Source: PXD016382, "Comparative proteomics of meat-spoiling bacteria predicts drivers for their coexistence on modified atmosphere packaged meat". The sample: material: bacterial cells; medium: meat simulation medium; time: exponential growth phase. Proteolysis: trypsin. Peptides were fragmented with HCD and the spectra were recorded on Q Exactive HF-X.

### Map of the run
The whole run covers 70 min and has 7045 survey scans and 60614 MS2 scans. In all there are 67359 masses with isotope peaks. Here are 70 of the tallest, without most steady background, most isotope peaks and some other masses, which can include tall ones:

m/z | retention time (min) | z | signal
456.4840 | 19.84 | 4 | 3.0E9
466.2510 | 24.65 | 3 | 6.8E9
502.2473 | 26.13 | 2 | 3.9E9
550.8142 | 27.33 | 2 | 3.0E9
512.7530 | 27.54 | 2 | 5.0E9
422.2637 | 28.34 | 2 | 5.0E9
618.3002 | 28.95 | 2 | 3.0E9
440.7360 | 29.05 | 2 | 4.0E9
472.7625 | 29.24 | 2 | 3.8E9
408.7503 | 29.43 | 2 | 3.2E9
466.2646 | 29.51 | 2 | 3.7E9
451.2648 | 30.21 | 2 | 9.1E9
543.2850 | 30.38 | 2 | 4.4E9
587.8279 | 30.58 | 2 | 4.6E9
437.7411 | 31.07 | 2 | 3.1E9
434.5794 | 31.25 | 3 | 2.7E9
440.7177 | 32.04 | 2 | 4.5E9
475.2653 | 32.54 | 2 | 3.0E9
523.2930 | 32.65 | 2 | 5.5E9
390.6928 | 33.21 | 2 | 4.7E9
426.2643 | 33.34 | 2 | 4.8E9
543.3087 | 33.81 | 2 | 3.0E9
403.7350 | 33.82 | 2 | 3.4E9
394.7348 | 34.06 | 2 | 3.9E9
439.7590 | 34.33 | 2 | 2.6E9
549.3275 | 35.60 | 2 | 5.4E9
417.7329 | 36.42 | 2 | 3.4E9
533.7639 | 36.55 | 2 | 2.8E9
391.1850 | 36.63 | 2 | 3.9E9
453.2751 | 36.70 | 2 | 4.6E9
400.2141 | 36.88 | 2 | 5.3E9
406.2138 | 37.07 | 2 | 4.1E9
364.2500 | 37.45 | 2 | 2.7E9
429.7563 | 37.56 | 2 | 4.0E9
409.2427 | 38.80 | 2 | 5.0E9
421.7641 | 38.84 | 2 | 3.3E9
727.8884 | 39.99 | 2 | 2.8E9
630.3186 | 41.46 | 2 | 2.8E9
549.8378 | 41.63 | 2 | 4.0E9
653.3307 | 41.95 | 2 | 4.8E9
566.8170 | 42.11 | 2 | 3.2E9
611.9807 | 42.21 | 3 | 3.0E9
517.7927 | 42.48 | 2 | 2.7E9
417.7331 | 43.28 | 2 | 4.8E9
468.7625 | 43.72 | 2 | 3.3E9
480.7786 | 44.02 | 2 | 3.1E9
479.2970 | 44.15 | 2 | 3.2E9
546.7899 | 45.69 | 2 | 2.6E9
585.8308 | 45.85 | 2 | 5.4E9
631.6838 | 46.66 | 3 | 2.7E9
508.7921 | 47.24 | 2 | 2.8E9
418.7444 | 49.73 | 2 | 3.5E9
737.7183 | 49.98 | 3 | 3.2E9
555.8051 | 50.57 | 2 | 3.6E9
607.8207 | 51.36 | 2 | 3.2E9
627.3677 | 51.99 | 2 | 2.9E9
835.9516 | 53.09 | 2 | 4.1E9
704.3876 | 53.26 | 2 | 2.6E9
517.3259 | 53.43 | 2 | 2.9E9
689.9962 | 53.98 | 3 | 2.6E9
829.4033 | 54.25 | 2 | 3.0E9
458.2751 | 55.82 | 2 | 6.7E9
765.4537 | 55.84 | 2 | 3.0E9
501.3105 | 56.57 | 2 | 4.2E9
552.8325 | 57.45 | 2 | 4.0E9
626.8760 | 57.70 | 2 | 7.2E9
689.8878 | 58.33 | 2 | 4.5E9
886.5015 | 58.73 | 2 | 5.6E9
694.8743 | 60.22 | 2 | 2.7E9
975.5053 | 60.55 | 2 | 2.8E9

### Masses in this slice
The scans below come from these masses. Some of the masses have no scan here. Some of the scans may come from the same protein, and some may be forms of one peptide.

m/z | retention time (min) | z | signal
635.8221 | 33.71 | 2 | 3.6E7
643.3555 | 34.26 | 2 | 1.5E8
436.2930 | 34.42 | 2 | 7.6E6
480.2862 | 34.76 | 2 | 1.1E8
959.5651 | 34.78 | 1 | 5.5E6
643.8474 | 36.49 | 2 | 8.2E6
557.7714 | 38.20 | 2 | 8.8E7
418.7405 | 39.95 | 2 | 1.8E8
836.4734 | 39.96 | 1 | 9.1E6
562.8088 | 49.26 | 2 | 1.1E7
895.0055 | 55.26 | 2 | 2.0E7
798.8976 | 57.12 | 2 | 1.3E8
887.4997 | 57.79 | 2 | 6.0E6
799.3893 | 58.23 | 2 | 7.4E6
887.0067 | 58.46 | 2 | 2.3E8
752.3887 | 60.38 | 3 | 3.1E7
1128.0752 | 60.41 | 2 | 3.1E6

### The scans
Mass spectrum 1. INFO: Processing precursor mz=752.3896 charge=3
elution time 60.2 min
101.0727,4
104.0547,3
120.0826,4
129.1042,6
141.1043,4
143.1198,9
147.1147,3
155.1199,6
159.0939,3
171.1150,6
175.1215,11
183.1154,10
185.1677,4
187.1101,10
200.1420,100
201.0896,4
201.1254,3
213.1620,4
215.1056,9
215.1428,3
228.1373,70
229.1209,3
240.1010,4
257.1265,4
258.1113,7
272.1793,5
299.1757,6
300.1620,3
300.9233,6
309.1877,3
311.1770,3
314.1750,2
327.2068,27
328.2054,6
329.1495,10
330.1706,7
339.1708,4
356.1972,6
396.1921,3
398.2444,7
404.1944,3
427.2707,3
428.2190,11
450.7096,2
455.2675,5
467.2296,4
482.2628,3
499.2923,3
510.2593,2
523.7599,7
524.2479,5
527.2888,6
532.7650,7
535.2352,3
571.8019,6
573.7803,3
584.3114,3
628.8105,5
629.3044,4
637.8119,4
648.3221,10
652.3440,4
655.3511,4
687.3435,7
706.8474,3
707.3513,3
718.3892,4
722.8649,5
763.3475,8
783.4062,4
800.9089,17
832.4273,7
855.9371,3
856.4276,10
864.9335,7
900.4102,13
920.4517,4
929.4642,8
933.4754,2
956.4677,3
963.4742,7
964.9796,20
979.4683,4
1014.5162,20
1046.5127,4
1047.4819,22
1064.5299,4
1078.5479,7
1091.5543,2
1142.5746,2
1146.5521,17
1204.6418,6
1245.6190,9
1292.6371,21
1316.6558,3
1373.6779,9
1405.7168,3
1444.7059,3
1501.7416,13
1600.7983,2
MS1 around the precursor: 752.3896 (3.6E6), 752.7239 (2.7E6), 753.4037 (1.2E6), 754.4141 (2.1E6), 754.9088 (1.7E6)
Proposed sequence: NIVAEQVGAGAVVFHDLMNDR 99%
Source protein: Arginine--tRNA ligase (argS, A0A9Q3T0F8)
Identified fragments: 175.12 [y1] | 404.19 [y3] | 535.24 [y4] | 648.32 [y5] | 763.35 [y6] | 900.41 [y7] | 450.71 [y7^2+] | 1047.48 [y8] | 524.25 [y8^2+] | 1146.55 [y9] | 573.78 [y9^2+] | 1245.62 [y10] | 1316.66 [y11] | 1373.68 [y12] | 687.34 [y12^2+] | 1444.71 [y13] | 722.86 [y13^2+] | 1501.74 [y14] | 1600.80 [y15] | 800.91 [y15^2+] | 864.93 [y16^2+] | 929.46 [y17^2+] | 964.98 [y18^2+] | 1014.52 [y19^2+] | 228.14 [b2] | 327.21 [b3] | 398.24 [b4] | 527.29 [b5] | 655.35 [b6] | 855.94 [y16-H2O^2+] | 856.43 [y16-NH3^2+] | 920.45 [y17-H2O^2+] | 956.47 [y18-NH3^2+] | 510.26 [b5-NH3] | 200.14 [a2] | 499.29 [a5] | 143.12 [int VA-CO] | 171.12 [int VA] | 185.17 [int IV-CO] | 201.09 [int AE] | 201.13 [int DL-CO] | 213.16 [int IV] | 229.12 [int DL] | 240.10 [int EQ-H2O] | 257.13 [int GAGA] | 258.11 [int EQ] | 299.18 [int AGAV] | 300.16 [int VAE] | 329.15 [int AEQ] | 356.20 [int QVGA] | 428.22 [int VAEQ] | 101.07 [immonium Q] | 104.05 [immonium M] | 120.08 [immonium F]

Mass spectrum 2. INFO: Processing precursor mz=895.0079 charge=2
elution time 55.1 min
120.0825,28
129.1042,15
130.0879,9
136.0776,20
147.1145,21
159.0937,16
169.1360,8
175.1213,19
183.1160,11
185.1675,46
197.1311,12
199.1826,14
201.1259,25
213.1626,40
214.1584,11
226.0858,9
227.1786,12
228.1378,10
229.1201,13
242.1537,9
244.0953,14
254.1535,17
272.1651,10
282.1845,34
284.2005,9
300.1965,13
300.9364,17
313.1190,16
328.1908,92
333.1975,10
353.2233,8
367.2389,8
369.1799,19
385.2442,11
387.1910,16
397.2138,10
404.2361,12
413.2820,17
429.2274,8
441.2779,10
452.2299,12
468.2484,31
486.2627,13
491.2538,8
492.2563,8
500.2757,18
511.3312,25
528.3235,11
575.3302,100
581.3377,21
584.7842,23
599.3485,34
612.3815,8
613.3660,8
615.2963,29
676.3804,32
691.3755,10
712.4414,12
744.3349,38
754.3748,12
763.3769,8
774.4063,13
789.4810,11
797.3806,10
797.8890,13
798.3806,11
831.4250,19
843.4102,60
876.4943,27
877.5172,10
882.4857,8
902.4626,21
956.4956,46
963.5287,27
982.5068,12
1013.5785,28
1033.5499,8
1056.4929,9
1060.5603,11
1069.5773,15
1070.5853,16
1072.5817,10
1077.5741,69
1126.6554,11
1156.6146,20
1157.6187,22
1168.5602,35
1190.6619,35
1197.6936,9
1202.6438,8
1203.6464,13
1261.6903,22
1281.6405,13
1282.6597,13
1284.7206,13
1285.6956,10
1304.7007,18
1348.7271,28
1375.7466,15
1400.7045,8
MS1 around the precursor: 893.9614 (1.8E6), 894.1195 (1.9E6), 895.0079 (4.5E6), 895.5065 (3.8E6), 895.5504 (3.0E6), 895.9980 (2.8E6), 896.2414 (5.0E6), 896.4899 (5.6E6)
Proposed sequence: IVDLSAINSSLTPAM(+15.99)IK 99%
Source protein: Arginine--tRNA ligase (argS, A0A9Q3T0F8)
Identified fragments: 147.11 [y1] | 575.33 [y5] | 676.38 [y6] | 876.49 [y8] | 963.53 [y9] | 1077.57 [y10] | 1190.66 [y11] | 1261.69 [y12] | 1348.73 [y13] | 213.16 [b2] | 328.19 [b3] | 441.28 [b4] | 599.35 [b6] | 712.44 [b7] | 129.10 [y1-H2O] | 130.09 [y1-NH3] | 511.33 [y5-CH4SO] | 612.38 [y6-CH4SO] | 1013.58 [y10-CH4SO] | 1126.66 [y11-CH4SO] | 581.34 [b6-H2O] | 185.17 [a2] | 300.20 [a3] | 254.15 [int LSA-H2O] | 272.17 [int LSA] | 387.19 [int DLSA]
Probably mixed in: VTVIATGLQNVTVDSAAK [z=2] - 201.13 [b2] | 413.28 [b4] | 491.25 [y5] | 691.38 [y7] | 1197.69 [b12]

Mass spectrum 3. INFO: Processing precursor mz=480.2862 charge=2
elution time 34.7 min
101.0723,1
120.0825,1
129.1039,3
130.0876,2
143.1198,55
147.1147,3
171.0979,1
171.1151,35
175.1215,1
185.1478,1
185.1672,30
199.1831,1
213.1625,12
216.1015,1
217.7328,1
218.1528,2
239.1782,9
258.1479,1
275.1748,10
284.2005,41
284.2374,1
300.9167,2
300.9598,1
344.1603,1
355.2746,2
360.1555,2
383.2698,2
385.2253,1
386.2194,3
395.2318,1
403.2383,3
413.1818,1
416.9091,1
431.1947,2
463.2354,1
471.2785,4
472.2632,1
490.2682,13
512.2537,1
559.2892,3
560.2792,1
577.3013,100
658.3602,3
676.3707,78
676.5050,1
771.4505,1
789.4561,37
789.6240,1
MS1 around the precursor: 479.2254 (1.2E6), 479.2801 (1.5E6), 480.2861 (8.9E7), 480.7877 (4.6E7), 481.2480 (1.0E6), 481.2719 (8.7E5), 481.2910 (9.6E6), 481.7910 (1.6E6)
Proposed sequence: GLLVSSQGAK 99%
Source protein: Arginine--tRNA ligase (argS, A0A9Q3T0F8)
Identified fragments: 147.11 [y1] | 218.15 [y2] | 275.17 [y3] | 403.24 [y4] | 490.27 [y5] | 577.30 [y6] | 676.37 [y7] | 789.46 [y8] | 395.23 [y8^2+] | 171.12 [b2] | 284.20 [b3] | 383.27 [b4] | 129.10 [y1-H2O] | 130.09 [y1-NH3] | 258.15 [y3-NH3] | 385.23 [y4-H2O] | 559.29 [y6-H2O] | 560.28 [y6-NH3] | 658.36 [y7-H2O] | 771.45 [y8-H2O] | 143.12 [a2] | 355.27 [a4] | 471.28 [p-H2O^2+] | 185.17 [int LV-CO] | 213.16 [int LV] | 216.10 [int SQ] | 344.16 [int SQGA] | 360.16 [int SSQG] | 101.07 [immonium Q]

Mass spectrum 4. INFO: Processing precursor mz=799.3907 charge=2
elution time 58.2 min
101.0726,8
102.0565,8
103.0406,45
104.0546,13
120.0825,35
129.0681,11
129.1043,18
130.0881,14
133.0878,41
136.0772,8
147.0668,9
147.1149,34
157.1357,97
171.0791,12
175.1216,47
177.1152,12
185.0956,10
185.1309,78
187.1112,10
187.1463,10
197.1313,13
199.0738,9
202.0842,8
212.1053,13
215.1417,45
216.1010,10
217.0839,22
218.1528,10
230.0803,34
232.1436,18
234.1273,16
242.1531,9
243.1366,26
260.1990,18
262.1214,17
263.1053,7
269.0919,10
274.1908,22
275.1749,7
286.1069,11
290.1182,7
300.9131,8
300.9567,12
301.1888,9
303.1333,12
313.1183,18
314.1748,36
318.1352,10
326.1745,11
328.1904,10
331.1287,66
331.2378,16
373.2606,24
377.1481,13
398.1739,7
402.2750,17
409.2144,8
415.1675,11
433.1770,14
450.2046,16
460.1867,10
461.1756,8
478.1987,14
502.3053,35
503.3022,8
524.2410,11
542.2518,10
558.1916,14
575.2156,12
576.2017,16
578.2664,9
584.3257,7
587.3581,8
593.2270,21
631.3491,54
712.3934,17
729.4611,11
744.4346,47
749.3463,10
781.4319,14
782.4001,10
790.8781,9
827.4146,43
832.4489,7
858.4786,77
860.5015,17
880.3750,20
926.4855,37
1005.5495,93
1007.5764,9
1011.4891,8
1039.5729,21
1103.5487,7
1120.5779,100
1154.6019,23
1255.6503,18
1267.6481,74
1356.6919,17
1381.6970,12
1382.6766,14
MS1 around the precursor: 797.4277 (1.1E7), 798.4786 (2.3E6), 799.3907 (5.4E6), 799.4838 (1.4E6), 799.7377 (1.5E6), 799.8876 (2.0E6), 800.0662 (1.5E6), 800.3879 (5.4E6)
Proposed sequence: TN(+0.98)NFDFNLEEVVR 65%; alternatively TNN(+0.98)FDFNLEEVVR 30%
Positional isomers that this scan does not fully resolve.
Source protein: Arginine--tRNA ligase (argS, A0A9Q3T0F8)
Identified fragments (best match): 175.12 [y1] | 274.19 [y2] | 373.26 [y3] | 502.31 [y4] | 631.35 [y5] | 744.43 [y6] | 858.48 [y7] | 1005.55 [y8] | 1120.58 [y9] | 1267.65 [y10] | 1381.70 [y11] | 217.08 [b2] | 331.13 [b3] | 478.20 [b4] | 593.23 [b5] | 1103.55 [y9-NH3] | 199.07 [b2-H2O] | 313.12 [b3-H2O] | 460.19 [b4-H2O] | 461.18 [b4-NH3] | 575.22 [b5-H2O] | 576.20 [b5-NH3] | 303.13 [a3] | 450.20 [a4] | 790.88 [p-NH3^2+] | 328.19 [int EVV] | 377.15 [int N(+0.98)NF] | 102.06 [immonium E] | 120.08 [immonium F]

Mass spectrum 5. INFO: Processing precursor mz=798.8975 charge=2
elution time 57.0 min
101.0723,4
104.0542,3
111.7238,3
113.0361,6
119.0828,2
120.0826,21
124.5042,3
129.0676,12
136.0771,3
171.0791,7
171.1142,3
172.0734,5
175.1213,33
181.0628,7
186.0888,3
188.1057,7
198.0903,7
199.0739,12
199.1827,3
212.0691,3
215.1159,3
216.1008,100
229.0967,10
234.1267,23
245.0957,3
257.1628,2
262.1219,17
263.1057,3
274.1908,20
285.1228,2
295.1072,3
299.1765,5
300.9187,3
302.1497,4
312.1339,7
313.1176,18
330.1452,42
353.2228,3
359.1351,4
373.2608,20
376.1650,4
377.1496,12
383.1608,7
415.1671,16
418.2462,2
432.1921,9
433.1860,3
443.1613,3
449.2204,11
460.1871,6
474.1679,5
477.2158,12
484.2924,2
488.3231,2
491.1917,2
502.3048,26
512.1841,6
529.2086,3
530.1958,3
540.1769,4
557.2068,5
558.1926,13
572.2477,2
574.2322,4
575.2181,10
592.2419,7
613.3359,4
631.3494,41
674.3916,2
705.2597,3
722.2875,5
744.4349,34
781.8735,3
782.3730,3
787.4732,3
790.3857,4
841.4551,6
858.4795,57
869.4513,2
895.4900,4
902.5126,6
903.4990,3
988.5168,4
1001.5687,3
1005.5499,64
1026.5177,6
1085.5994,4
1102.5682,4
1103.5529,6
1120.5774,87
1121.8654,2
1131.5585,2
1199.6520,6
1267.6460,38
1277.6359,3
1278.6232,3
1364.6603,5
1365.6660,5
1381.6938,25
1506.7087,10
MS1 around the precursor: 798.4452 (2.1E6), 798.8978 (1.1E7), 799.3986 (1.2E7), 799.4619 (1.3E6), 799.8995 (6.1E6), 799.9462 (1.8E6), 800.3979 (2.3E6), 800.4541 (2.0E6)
Proposed sequence: TNNFDFNLEEVVR 99%
Source protein: Arginine--tRNA ligase (argS, A0A9Q3T0F8)
Identified fragments: 175.12 [y1] | 274.19 [y2] | 373.26 [y3] | 502.30 [y4] | 631.35 [y5] | 744.43 [y6] | 858.48 [y7] | 1005.55 [y8] | 1120.58 [y9] | 1267.65 [y10] | 1381.69 [y11] | 216.10 [b2] | 330.15 [b3] | 477.22 [b4] | 592.24 [b5] | 257.16 [y2-NH3] | 484.29 [y4-H2O] | 613.34 [y5-H2O] | 841.46 [y7-NH3] | 988.52 [y8-NH3] | 1102.57 [y9-H2O] | 1103.55 [y9-NH3] | 1364.66 [y11-NH3] | 198.09 [b2-H2O] | 199.07 [b2-NH3] | 312.13 [b3-H2O] | 313.12 [b3-NH3] | 460.19 [b4-NH3] | 574.23 [b5-H2O] | 575.22 [b5-NH3] | 722.29 [b6-NH3] | 188.11 [a2] | 302.15 [a3] | 449.22 [a4] | 790.39 [p-NH3^2+] | 229.10 [int NN] | 234.13 [int NF-CO] | 262.12 [int NF] | 263.11 [int FD] | 376.17 [int NNF] | 377.15 [int NFD] | 491.19 [int NNFD] | 120.08 [immonium F] | 1365.67 [y11-NH3 isotope]

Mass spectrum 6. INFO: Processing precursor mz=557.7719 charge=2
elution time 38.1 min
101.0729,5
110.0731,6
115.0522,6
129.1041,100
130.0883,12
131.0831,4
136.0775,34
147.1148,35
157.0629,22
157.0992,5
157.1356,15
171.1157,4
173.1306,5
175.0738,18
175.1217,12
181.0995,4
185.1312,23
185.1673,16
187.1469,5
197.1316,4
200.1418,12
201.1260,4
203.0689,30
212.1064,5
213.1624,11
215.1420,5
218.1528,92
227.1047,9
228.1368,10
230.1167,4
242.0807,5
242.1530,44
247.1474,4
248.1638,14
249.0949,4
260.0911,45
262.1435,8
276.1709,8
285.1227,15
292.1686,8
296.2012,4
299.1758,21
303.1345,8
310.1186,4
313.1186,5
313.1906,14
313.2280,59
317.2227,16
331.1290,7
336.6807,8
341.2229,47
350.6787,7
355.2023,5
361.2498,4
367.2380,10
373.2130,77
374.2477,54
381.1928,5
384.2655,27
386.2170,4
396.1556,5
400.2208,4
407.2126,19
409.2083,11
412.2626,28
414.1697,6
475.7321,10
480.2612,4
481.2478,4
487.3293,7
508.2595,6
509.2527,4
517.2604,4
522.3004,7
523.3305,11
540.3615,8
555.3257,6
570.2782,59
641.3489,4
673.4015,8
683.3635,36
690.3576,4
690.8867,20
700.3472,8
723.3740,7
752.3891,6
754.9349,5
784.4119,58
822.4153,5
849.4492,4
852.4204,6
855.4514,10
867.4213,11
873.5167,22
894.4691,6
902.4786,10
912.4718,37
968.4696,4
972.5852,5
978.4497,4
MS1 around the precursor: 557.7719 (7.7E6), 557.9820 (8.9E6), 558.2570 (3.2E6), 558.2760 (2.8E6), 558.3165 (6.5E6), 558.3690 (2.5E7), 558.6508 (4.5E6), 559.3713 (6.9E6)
Proposed sequence: SDGATLYMTR 99%
Source protein: Arginine--tRNA ligase (argS, A0A9Q3T0F8)
Identified fragments: 175.12 [y1] | 276.17 [y2] | 407.21 [y3] | 570.28 [y4] | 683.36 [y5] | 784.41 [y6] | 855.45 [y7] | 912.47 [y8] | 203.07 [b2] | 260.09 [b3] | 331.13 [b4] | 894.47 [y8-H2O] | 242.08 [b3-H2O] | 313.12 [b4-H2O] | 414.17 [b5-H2O] | 175.07 [a2] | 303.13 [a4] | 212.11 [int GAT-H2O] | 230.12 [int GAT] | 509.25 [int TLYM] | 136.08 [immonium Y]
Probably mixed in: YKVGDHVSINPTITK [z=3] - 147.11 [y1] | 248.16 [y2] | 292.17 [b2] | 361.25 [y3] | 673.40 [y6] | 700.35 [b6] | 873.52 [y8] | 972.59 [y9]

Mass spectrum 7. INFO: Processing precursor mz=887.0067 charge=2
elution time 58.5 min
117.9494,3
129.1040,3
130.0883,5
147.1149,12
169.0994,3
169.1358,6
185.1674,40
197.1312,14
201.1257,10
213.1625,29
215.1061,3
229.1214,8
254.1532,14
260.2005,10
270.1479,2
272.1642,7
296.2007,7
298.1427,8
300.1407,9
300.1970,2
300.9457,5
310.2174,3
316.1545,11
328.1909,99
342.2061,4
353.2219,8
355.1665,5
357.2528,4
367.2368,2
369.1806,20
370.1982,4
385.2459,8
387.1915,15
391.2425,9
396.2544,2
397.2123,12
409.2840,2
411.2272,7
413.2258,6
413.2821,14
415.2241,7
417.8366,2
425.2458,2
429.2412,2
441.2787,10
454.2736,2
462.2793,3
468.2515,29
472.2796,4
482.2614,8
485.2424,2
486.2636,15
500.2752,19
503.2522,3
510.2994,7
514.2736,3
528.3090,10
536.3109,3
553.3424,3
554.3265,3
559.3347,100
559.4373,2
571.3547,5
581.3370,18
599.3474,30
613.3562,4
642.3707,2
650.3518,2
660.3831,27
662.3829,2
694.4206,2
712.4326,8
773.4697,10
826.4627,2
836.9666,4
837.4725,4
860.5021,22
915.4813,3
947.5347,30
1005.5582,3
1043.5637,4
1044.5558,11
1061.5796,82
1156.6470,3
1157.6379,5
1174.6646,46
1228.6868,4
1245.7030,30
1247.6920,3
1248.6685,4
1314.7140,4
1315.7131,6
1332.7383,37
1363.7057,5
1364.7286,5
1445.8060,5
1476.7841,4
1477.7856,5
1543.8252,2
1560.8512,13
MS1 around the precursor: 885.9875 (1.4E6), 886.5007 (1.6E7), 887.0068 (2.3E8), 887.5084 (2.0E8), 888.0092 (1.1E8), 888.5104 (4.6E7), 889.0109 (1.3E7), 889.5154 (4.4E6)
Compared with scan 2, the neutral mass is about 16.00 Da lighter. The peaks in common include scan 2's b2, b3, b4, b6, b7 and y1. Shifted by that mass: scan 2's y5 to 559.33, y6 to 660.38, y8 to 860.50, y9 to 947.53, y10 to 1061.58.
Proposed sequence: IVDLSAINSSLTPAMIK 99%
Source protein: Arginine--tRNA ligase (argS, A0A9Q3T0F8)
Identified fragments: 147.11 [y1] | 260.20 [y2] | 391.24 [y3] | 462.28 [y4] | 559.33 [y5] | 660.38 [y6] | 773.47 [y7] | 860.50 [y8] | 947.53 [y9] | 1061.58 [y10] | 1174.66 [y11] | 1245.70 [y12] | 1332.74 [y13] | 1560.85 [y15] | 213.16 [b2] | 328.19 [b3] | 441.28 [b4] | 528.31 [b5] | 599.35 [b6] | 712.43 [b7] | 129.10 [y1-H2O] | 130.09 [y1-NH3] | 642.37 [y6-H2O] | 1043.56 [y10-H2O] | 1044.56 [y10-NH3] | 1156.65 [y11-H2O] | 1157.64 [y11-NH3] | 1228.69 [y12-NH3] | 1314.71 [y13-H2O] | 1315.71 [y13-NH3] | 1543.83 [y15-NH3] | 510.30 [b5-H2O] | 581.34 [b6-H2O] | 694.42 [b7-H2O] | 185.17 [a2] | 300.20 [a3] | 413.28 [a4] | 571.35 [a6] | 169.10 [int PA] | 201.13 [int LS] | 215.11 [int VD] | 229.12 [int DL] | 254.15 [int LSA-H2O] | 270.15 [int TPA] | 272.16 [int LSA] | 298.14 [int DLS-H2O] | 300.14 [int PAM] | 316.15 [int DLS] | 387.19 [int DLSA] | 413.23 [int PAMI] | 415.22 [int VDLS]
Probably mixed in: VPVIDGSVTELTATLEK [z=2] - 197.13 [b2] | 296.20 [b3] | 409.28 [b4] | 662.38 [y6] | 1005.56 [y9] | 1363.71 [y13]

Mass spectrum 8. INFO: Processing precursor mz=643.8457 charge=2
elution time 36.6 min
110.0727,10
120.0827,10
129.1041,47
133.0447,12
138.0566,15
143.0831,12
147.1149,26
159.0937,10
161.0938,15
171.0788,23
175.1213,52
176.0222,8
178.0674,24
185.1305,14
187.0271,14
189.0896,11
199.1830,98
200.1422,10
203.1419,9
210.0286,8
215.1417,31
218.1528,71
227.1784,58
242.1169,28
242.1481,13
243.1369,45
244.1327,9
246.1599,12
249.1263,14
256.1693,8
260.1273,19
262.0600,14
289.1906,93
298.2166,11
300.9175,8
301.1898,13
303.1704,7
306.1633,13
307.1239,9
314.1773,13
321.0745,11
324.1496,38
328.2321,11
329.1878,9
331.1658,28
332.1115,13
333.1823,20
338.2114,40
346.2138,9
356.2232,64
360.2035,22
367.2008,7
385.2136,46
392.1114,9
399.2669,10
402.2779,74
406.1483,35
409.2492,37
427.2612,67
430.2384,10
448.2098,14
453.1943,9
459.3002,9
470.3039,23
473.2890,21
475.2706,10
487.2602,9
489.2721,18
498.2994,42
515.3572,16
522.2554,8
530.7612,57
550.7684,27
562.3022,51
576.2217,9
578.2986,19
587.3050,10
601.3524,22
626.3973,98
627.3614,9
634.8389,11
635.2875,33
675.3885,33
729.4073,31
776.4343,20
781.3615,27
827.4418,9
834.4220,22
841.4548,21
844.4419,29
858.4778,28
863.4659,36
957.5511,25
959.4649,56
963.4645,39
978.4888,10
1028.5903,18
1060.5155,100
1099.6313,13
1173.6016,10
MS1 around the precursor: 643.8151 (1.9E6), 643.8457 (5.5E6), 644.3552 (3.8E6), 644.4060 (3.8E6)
Proposed sequence: ILTN(+0.98)DQQLNAR 99%
Source protein: Arginine--tRNA ligase (argS, A0A9Q3T0F8)
Identified fragments: 175.12 [y1] | 246.16 [y2] | 360.20 [y3] | 473.29 [y4] | 601.35 [y5] | 729.41 [y6] | 844.44 [y7] | 959.46 [y8] | 1060.52 [y9] | 530.76 [y9^2+] | 1173.60 [y10] | 587.31 [y10^2+] | 227.18 [b2] | 578.30 [y10-H2O^2+] | 199.18 [a2] | 634.84 [p-H2O^2+] | 332.11 [int TN(+0.98)D]

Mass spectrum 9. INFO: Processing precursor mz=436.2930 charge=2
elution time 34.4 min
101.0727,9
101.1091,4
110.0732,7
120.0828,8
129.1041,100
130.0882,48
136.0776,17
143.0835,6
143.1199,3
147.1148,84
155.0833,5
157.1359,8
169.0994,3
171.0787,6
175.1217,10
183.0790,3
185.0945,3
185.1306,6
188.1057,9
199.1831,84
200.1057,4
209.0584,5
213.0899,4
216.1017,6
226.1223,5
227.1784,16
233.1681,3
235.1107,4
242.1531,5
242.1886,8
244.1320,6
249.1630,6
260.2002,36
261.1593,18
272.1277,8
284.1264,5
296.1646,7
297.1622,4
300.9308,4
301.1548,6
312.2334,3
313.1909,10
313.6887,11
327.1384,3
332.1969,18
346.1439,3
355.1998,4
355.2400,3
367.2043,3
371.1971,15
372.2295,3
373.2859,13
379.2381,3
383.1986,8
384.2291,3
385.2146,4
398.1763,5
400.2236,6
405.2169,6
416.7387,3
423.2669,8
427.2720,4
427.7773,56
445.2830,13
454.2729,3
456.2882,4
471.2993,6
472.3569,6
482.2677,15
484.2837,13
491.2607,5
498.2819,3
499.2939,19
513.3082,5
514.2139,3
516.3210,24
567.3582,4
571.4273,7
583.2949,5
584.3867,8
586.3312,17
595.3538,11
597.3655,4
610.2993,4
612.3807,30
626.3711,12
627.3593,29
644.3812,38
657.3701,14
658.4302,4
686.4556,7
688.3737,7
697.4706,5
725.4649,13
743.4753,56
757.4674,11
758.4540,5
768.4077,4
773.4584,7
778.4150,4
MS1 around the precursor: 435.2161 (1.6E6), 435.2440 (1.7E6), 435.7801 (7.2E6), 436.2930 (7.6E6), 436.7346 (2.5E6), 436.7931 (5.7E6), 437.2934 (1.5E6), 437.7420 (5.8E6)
Proposed sequence: KGDVVLLK 90%
Source protein: Arginine--tRNA ligase (argS, A0A9Q3T0F8)
Identified fragments: 147.11 [y1] | 260.20 [y2] | 373.29 [y3] | 472.36 [y4] | 571.43 [y5] | 686.46 [y6] | 743.48 [y7] | 301.15 [b3] | 400.22 [b4] | 499.29 [b5] | 612.38 [b6] | 725.46 [b7] | 129.10 [y1-H2O] | 130.09 [y1-NH3] | 242.19 [y2-H2O] | 169.10 [b2-NH3] | 284.13 [b3-NH3] | 383.20 [b4-NH3] | 482.27 [b5-NH3] | 595.35 [b6-NH3] | 101.11 [a1] | 372.23 [a4] | 471.30 [a5] | 584.39 [a6] | 697.47 [a7] | 427.78 [p-NH3^2+] | 272.13 [int GDV] | 312.23 [int VVL] | 371.20 [int GDVV]
Probably mixed in: IIQALANK [z=2] - 227.18 [b2] | 261.16 [y2] | 332.20 [y3] | 355.24 [b3] | 445.28 [y4] | 516.32 [y5] | 644.38 [y6] | 757.47 [y7]

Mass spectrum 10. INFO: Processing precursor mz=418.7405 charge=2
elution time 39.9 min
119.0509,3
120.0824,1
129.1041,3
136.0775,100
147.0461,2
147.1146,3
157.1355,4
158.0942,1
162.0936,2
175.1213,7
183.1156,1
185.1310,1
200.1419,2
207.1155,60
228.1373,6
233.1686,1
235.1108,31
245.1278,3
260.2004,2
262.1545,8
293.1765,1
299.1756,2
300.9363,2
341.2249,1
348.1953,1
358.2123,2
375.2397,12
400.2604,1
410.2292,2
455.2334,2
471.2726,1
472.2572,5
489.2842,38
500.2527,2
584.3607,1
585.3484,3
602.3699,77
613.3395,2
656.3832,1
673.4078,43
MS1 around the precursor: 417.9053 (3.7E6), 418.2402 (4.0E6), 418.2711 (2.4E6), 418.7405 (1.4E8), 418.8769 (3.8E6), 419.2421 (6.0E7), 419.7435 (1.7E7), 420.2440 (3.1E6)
Proposed sequence: YALNLSR 99%
Source protein: Arginine--tRNA ligase (argS, A0A9Q3T0F8)
Identified fragments: 175.12 [y1] | 262.15 [y2] | 375.24 [y3] | 489.28 [y4] | 602.37 [y5] | 673.41 [y6] | 235.11 [b2] | 348.20 [b3] | 158.09 [y1-NH3] | 245.13 [y2-NH3] | 358.21 [y3-NH3] | 471.27 [y4-H2O] | 472.26 [y4-NH3] | 584.36 [y5-H2O] | 585.35 [y5-NH3] | 293.18 [y5-NH3^2+] | 656.38 [y6-NH3] | 207.12 [a2] | 410.23 [p-NH3^2+] | 157.14 [int AL-CO] | 185.13 [int AL] | 200.14 [int LN-CO] | 228.14 [int LN] | 299.18 [int ALN] | 341.22 [int LNL] | 136.08 [immonium Y]

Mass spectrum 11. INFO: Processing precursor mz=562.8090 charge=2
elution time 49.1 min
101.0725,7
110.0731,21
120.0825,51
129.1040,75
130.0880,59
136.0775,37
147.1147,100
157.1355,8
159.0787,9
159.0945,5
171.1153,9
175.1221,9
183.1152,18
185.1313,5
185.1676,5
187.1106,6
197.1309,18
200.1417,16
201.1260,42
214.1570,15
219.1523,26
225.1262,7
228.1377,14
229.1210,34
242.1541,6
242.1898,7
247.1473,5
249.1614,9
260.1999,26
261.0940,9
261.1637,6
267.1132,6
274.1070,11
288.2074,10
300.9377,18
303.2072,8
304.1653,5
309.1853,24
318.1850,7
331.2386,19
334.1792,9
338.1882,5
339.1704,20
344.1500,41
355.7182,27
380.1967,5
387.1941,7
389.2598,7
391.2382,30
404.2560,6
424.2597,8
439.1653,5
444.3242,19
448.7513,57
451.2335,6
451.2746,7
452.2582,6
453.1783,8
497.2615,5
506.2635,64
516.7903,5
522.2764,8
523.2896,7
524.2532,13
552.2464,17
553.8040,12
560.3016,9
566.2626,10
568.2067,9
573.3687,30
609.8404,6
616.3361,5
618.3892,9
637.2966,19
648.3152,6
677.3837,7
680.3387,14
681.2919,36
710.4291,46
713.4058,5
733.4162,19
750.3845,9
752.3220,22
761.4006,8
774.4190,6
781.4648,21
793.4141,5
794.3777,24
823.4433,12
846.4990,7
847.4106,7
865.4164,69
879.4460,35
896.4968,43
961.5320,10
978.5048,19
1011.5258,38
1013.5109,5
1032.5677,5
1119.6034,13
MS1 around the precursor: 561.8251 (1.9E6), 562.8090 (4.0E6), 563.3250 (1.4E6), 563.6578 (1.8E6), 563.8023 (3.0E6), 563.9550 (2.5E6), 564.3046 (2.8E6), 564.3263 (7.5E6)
Proposed sequence: LDDAHELALK 99%
Source protein: Arginine--tRNA ligase (argS, A0A9Q3T0F8)
Identified fragments: 147.11 [y1] | 260.20 [y2] | 331.24 [y3] | 444.32 [y4] | 573.37 [y5] | 710.43 [y6] | 355.72 [y6^2+] | 781.46 [y7] | 391.24 [y7^2+] | 896.50 [y8] | 448.75 [y8^2+] | 1011.53 [y9] | 506.26 [y9^2+] | 229.12 [b2] | 344.15 [b3] | 552.25 [b5] | 681.29 [b6] | 794.38 [b7] | 865.42 [b8] | 978.50 [b9] | 129.10 [y1-H2O] | 130.09 [y1-NH3] | 242.19 [y2-H2O] | 497.26 [y9-H2O^2+] | 847.41 [b8-H2O] | 201.13 [a2] | 524.25 [a5] | 553.80 [p-H2O^2+] | 157.14 [int LA-CO] | 185.13 [int LA] | 267.11 [int HE] | 380.20 [int HEL] | 439.17 [int DDAH] | 451.23 [int AHEL] | 453.18 [int DAHE] | 110.07 [immonium H]

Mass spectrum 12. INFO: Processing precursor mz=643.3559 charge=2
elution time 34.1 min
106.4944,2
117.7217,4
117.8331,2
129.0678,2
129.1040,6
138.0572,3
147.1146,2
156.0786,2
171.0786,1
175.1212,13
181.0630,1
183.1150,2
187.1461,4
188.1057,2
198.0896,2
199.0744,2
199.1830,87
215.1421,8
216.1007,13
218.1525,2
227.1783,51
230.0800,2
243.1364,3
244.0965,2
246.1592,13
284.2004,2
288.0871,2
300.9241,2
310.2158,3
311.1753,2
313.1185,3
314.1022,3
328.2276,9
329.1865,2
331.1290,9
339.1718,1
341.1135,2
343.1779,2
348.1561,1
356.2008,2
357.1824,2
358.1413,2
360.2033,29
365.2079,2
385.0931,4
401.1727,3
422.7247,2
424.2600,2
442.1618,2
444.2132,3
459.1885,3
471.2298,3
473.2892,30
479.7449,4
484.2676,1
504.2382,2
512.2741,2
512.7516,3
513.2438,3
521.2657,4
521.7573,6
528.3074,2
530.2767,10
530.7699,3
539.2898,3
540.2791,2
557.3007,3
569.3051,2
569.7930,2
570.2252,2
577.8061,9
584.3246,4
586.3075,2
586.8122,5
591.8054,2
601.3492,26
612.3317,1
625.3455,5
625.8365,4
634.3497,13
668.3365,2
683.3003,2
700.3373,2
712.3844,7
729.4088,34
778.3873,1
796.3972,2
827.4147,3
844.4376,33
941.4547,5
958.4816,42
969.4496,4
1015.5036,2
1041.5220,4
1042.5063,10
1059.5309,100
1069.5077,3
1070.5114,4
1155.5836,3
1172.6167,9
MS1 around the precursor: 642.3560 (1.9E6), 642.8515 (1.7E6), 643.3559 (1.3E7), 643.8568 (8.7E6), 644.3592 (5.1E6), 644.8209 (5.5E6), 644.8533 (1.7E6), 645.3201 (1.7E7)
Relative to scan 8, the neutral mass is about 0.98 Da lighter. Shared peaks include that scan's b2, y1, y2, y3, y4, y5, y6 and y7. Shifted by that mass, divided by the ion's charge: scan 8's y8 to 958.48, y9 to 1059.53, y10 to 1172.62, y10^2+ to 586.81.
Proposed sequence: ILTNDQQLNAR 99%
Source protein: Arginine--tRNA ligase (argS, A0A9Q3T0F8)
Identified fragments: 175.12 [y1] | 246.16 [y2] | 360.20 [y3] | 473.29 [y4] | 601.35 [y5] | 729.41 [y6] | 365.21 [y6^2+] | 844.44 [y7] | 422.72 [y7^2+] | 958.48 [y8] | 479.74 [y8^2+] | 1059.53 [y9] | 1172.62 [y10] | 586.81 [y10^2+] | 227.18 [b2] | 328.23 [b3] | 557.30 [b5] | 343.18 [y3-NH3] | 584.32 [y5-NH3] | 712.38 [y6-NH3] | 827.41 [y7-NH3] | 941.45 [y8-NH3] | 471.23 [y8-NH3^2+] | 1041.52 [y9-H2O] | 1042.51 [y9-NH3] | 521.27 [y9-H2O^2+] | 521.76 [y9-NH3^2+] | 1155.58 [y10-NH3] | 577.81 [y10-H2O^2+] | 310.22 [b3-H2O] | 424.26 [b4-H2O] | 539.29 [b5-H2O] | 540.28 [b5-NH3] | 668.34 [b6-NH3] | 796.40 [b7-NH3] | 199.18 [a2] | 634.35 [p-H2O^2+] | 187.15 [int LT-CO] | 188.11 [int TN-CO] | 198.09 [int TN-H2O] | 215.14 [int LT] | 216.10 [int TN] | 230.08 [int ND] | 244.10 [int DQ] | 311.18 [int LTN-H2O] | 313.12 [int TND-H2O] | 329.19 [int LTN] | 331.13 [int TND] | 358.14 [int NDQ] | 444.21 [int LTND] | 459.19 [int TNDQ]

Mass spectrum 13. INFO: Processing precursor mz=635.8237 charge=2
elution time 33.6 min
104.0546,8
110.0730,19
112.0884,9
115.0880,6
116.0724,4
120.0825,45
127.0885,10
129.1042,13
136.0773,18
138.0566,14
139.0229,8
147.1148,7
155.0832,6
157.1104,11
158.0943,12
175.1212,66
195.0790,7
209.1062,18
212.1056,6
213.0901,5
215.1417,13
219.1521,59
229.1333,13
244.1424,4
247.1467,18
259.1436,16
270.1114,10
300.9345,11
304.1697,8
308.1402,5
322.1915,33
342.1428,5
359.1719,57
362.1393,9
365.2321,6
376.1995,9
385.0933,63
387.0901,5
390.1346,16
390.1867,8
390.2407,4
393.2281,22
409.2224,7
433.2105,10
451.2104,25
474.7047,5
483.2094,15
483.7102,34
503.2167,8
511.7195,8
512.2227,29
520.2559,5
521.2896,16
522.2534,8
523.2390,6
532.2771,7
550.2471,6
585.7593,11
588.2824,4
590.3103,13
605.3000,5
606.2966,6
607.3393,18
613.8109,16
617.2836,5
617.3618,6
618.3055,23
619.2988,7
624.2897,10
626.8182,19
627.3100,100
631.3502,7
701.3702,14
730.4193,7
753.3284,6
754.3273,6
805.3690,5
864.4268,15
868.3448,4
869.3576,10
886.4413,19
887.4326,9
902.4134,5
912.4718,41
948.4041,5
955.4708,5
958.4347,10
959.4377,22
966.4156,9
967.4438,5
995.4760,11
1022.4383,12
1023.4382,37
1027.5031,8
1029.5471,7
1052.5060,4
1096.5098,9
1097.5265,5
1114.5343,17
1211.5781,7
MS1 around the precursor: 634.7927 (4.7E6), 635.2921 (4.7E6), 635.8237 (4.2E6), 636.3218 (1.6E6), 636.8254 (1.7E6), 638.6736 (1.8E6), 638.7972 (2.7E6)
Against scan 6, the neutral mass is about 156.10 Da heavier. Shared peaks include that scan's y1 and y8. Shifted by that mass: scan 6's b2 to 359.17 (b3 here).
Proposed sequence: RSDGATLYMTR 99%
Source protein: Arginine--tRNA ligase (argS, A0A9Q3T0F8)
Identified fragments: 175.12 [y1] | 912.47 [y8] | 1027.50 [y9] | 1114.53 [y10] | 244.14 [b2] | 359.17 [b3] | 588.28 [b6] | 701.37 [b7] | 864.43 [b8] | 995.48 [b9] | 1096.51 [b10] | 157.11 [y1-H2O] | 158.09 [y1-NH3] | 259.14 [y2-NH3] | 390.19 [y3-NH3] | 342.14 [b3-NH3] | 626.82 [p-H2O^2+] | 627.31 [p-NH3^2+] | 104.05 [immonium M] | 112.09 [immonium R-NH3] | 136.08 [immonium Y]
Probably mixed in: VFGPDETM(+15.99)SNR [z=2] - 247.15 [b2] | 304.17 [b3] | 376.20 [y3] | 523.24 [y4] | 624.29 [y5] | 753.33 [y6] | 1022.44 [y9]

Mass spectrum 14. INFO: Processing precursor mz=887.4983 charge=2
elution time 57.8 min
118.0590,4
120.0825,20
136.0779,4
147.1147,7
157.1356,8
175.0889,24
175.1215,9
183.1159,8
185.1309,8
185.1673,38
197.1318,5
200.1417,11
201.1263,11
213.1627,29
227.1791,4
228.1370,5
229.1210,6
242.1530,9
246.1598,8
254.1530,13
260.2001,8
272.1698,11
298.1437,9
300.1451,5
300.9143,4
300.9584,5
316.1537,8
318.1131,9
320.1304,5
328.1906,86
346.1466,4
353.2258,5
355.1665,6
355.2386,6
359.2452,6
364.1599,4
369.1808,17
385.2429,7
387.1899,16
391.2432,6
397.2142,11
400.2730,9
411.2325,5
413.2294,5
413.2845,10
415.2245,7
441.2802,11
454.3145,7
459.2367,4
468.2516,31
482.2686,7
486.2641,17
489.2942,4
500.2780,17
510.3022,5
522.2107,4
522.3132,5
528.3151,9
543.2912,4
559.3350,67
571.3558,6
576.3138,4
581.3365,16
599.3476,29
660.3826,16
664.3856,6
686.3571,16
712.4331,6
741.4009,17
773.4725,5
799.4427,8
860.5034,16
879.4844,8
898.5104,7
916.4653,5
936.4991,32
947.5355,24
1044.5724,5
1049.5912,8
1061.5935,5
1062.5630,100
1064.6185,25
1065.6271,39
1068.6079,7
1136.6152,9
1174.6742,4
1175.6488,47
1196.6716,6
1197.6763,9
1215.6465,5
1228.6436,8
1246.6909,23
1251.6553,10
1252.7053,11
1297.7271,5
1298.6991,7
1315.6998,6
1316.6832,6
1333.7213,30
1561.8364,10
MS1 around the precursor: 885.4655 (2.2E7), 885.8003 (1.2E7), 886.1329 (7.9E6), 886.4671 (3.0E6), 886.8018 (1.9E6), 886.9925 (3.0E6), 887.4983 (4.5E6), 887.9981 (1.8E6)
Against scan 7, the neutral mass is about 0.98 Da heavier. The peaks in common include scan 7's y1, y2, y3, y5, y6, y7, y8 and y9. Moved by the same mass: that scan's y10 to 1062.56, y11 to 1175.65, y12 to 1246.69, y13 to 1333.72, y15 to 1561.84.
Proposed sequence: IVDLSAIN(+0.98)SSLTPAMIK 99%
Source protein: Arginine--tRNA ligase (argS, A0A9Q3T0F8)
Identified fragments: 147.11 [y1] | 260.20 [y2] | 391.24 [y3] | 559.34 [y5] | 660.38 [y6] | 773.47 [y7] | 860.50 [y8] | 947.54 [y9] | 1062.56 [y10] | 1175.65 [y11] | 1246.69 [y12] | 1333.72 [y13] | 1561.84 [y15] | 213.16 [b2] | 328.19 [b3] | 441.28 [b4] | 528.32 [b5] | 599.35 [b6] | 712.43 [b7] | 1315.70 [y13-H2O] | 1316.68 [y13-NH3] | 510.30 [b5-H2O] | 581.34 [b6-H2O] | 185.17 [a2] | 413.28 [a4] | 571.36 [a6] | 157.14 [int AI-CO] | 183.12 [int LS-H2O] | 185.13 [int AI] | 201.13 [int LS] | 229.12 [int DL] | 298.14 [int DLS-H2O] | 316.15 [int DLS] | 387.19 [int DLSA] | 413.23 [int PAMI] | 415.22 [int VDLS]

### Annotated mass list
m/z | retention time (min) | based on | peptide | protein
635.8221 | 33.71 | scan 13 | RSDGATLYMTR | argS
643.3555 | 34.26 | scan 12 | ILTNDQQLNAR | argS
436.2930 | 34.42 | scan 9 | KGDVVLLK | argS
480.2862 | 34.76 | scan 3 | GLLVSSQGAK | argS
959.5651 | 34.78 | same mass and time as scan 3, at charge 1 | GLLVSSQGAK | argS
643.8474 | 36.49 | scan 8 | ILTN(+0.98)DQQLNAR | argS
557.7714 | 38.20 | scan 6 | SDGATLYMTR | argS
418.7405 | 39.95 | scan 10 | YALNLSR | argS
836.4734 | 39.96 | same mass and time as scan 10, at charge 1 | YALNLSR | argS
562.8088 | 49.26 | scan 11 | LDDAHELALK | argS
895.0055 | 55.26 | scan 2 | IVDLSAINSSLTPAM(+15.99)IK | argS
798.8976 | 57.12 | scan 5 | TNNFDFNLEEVVR | argS
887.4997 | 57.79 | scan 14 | IVDLSAIN(+0.98)SSLTPAMIK | argS
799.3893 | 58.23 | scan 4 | TN(+0.98)NFDFNLEEVVR (site uncertain) | argS
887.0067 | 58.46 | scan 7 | IVDLSAINSSLTPAMIK | argS
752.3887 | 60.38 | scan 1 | NIVAEQVGAGAVVFHDLMNDR | argS
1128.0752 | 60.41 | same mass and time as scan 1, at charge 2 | NIVAEQVGAGAVVFHDLMNDR | argS

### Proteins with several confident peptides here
- Scans 1, 2, 3, 4, 5, 6, 7, 8, 9, 10, 11, 12, 13 and 14: 10 peptides of Arginine--tRNA ligase (argS, A0A9Q3T0F8). These scans cover residues 274-311, 377-384, 387-396, 409-442, 510-516 and 527-537 of its 563 residues.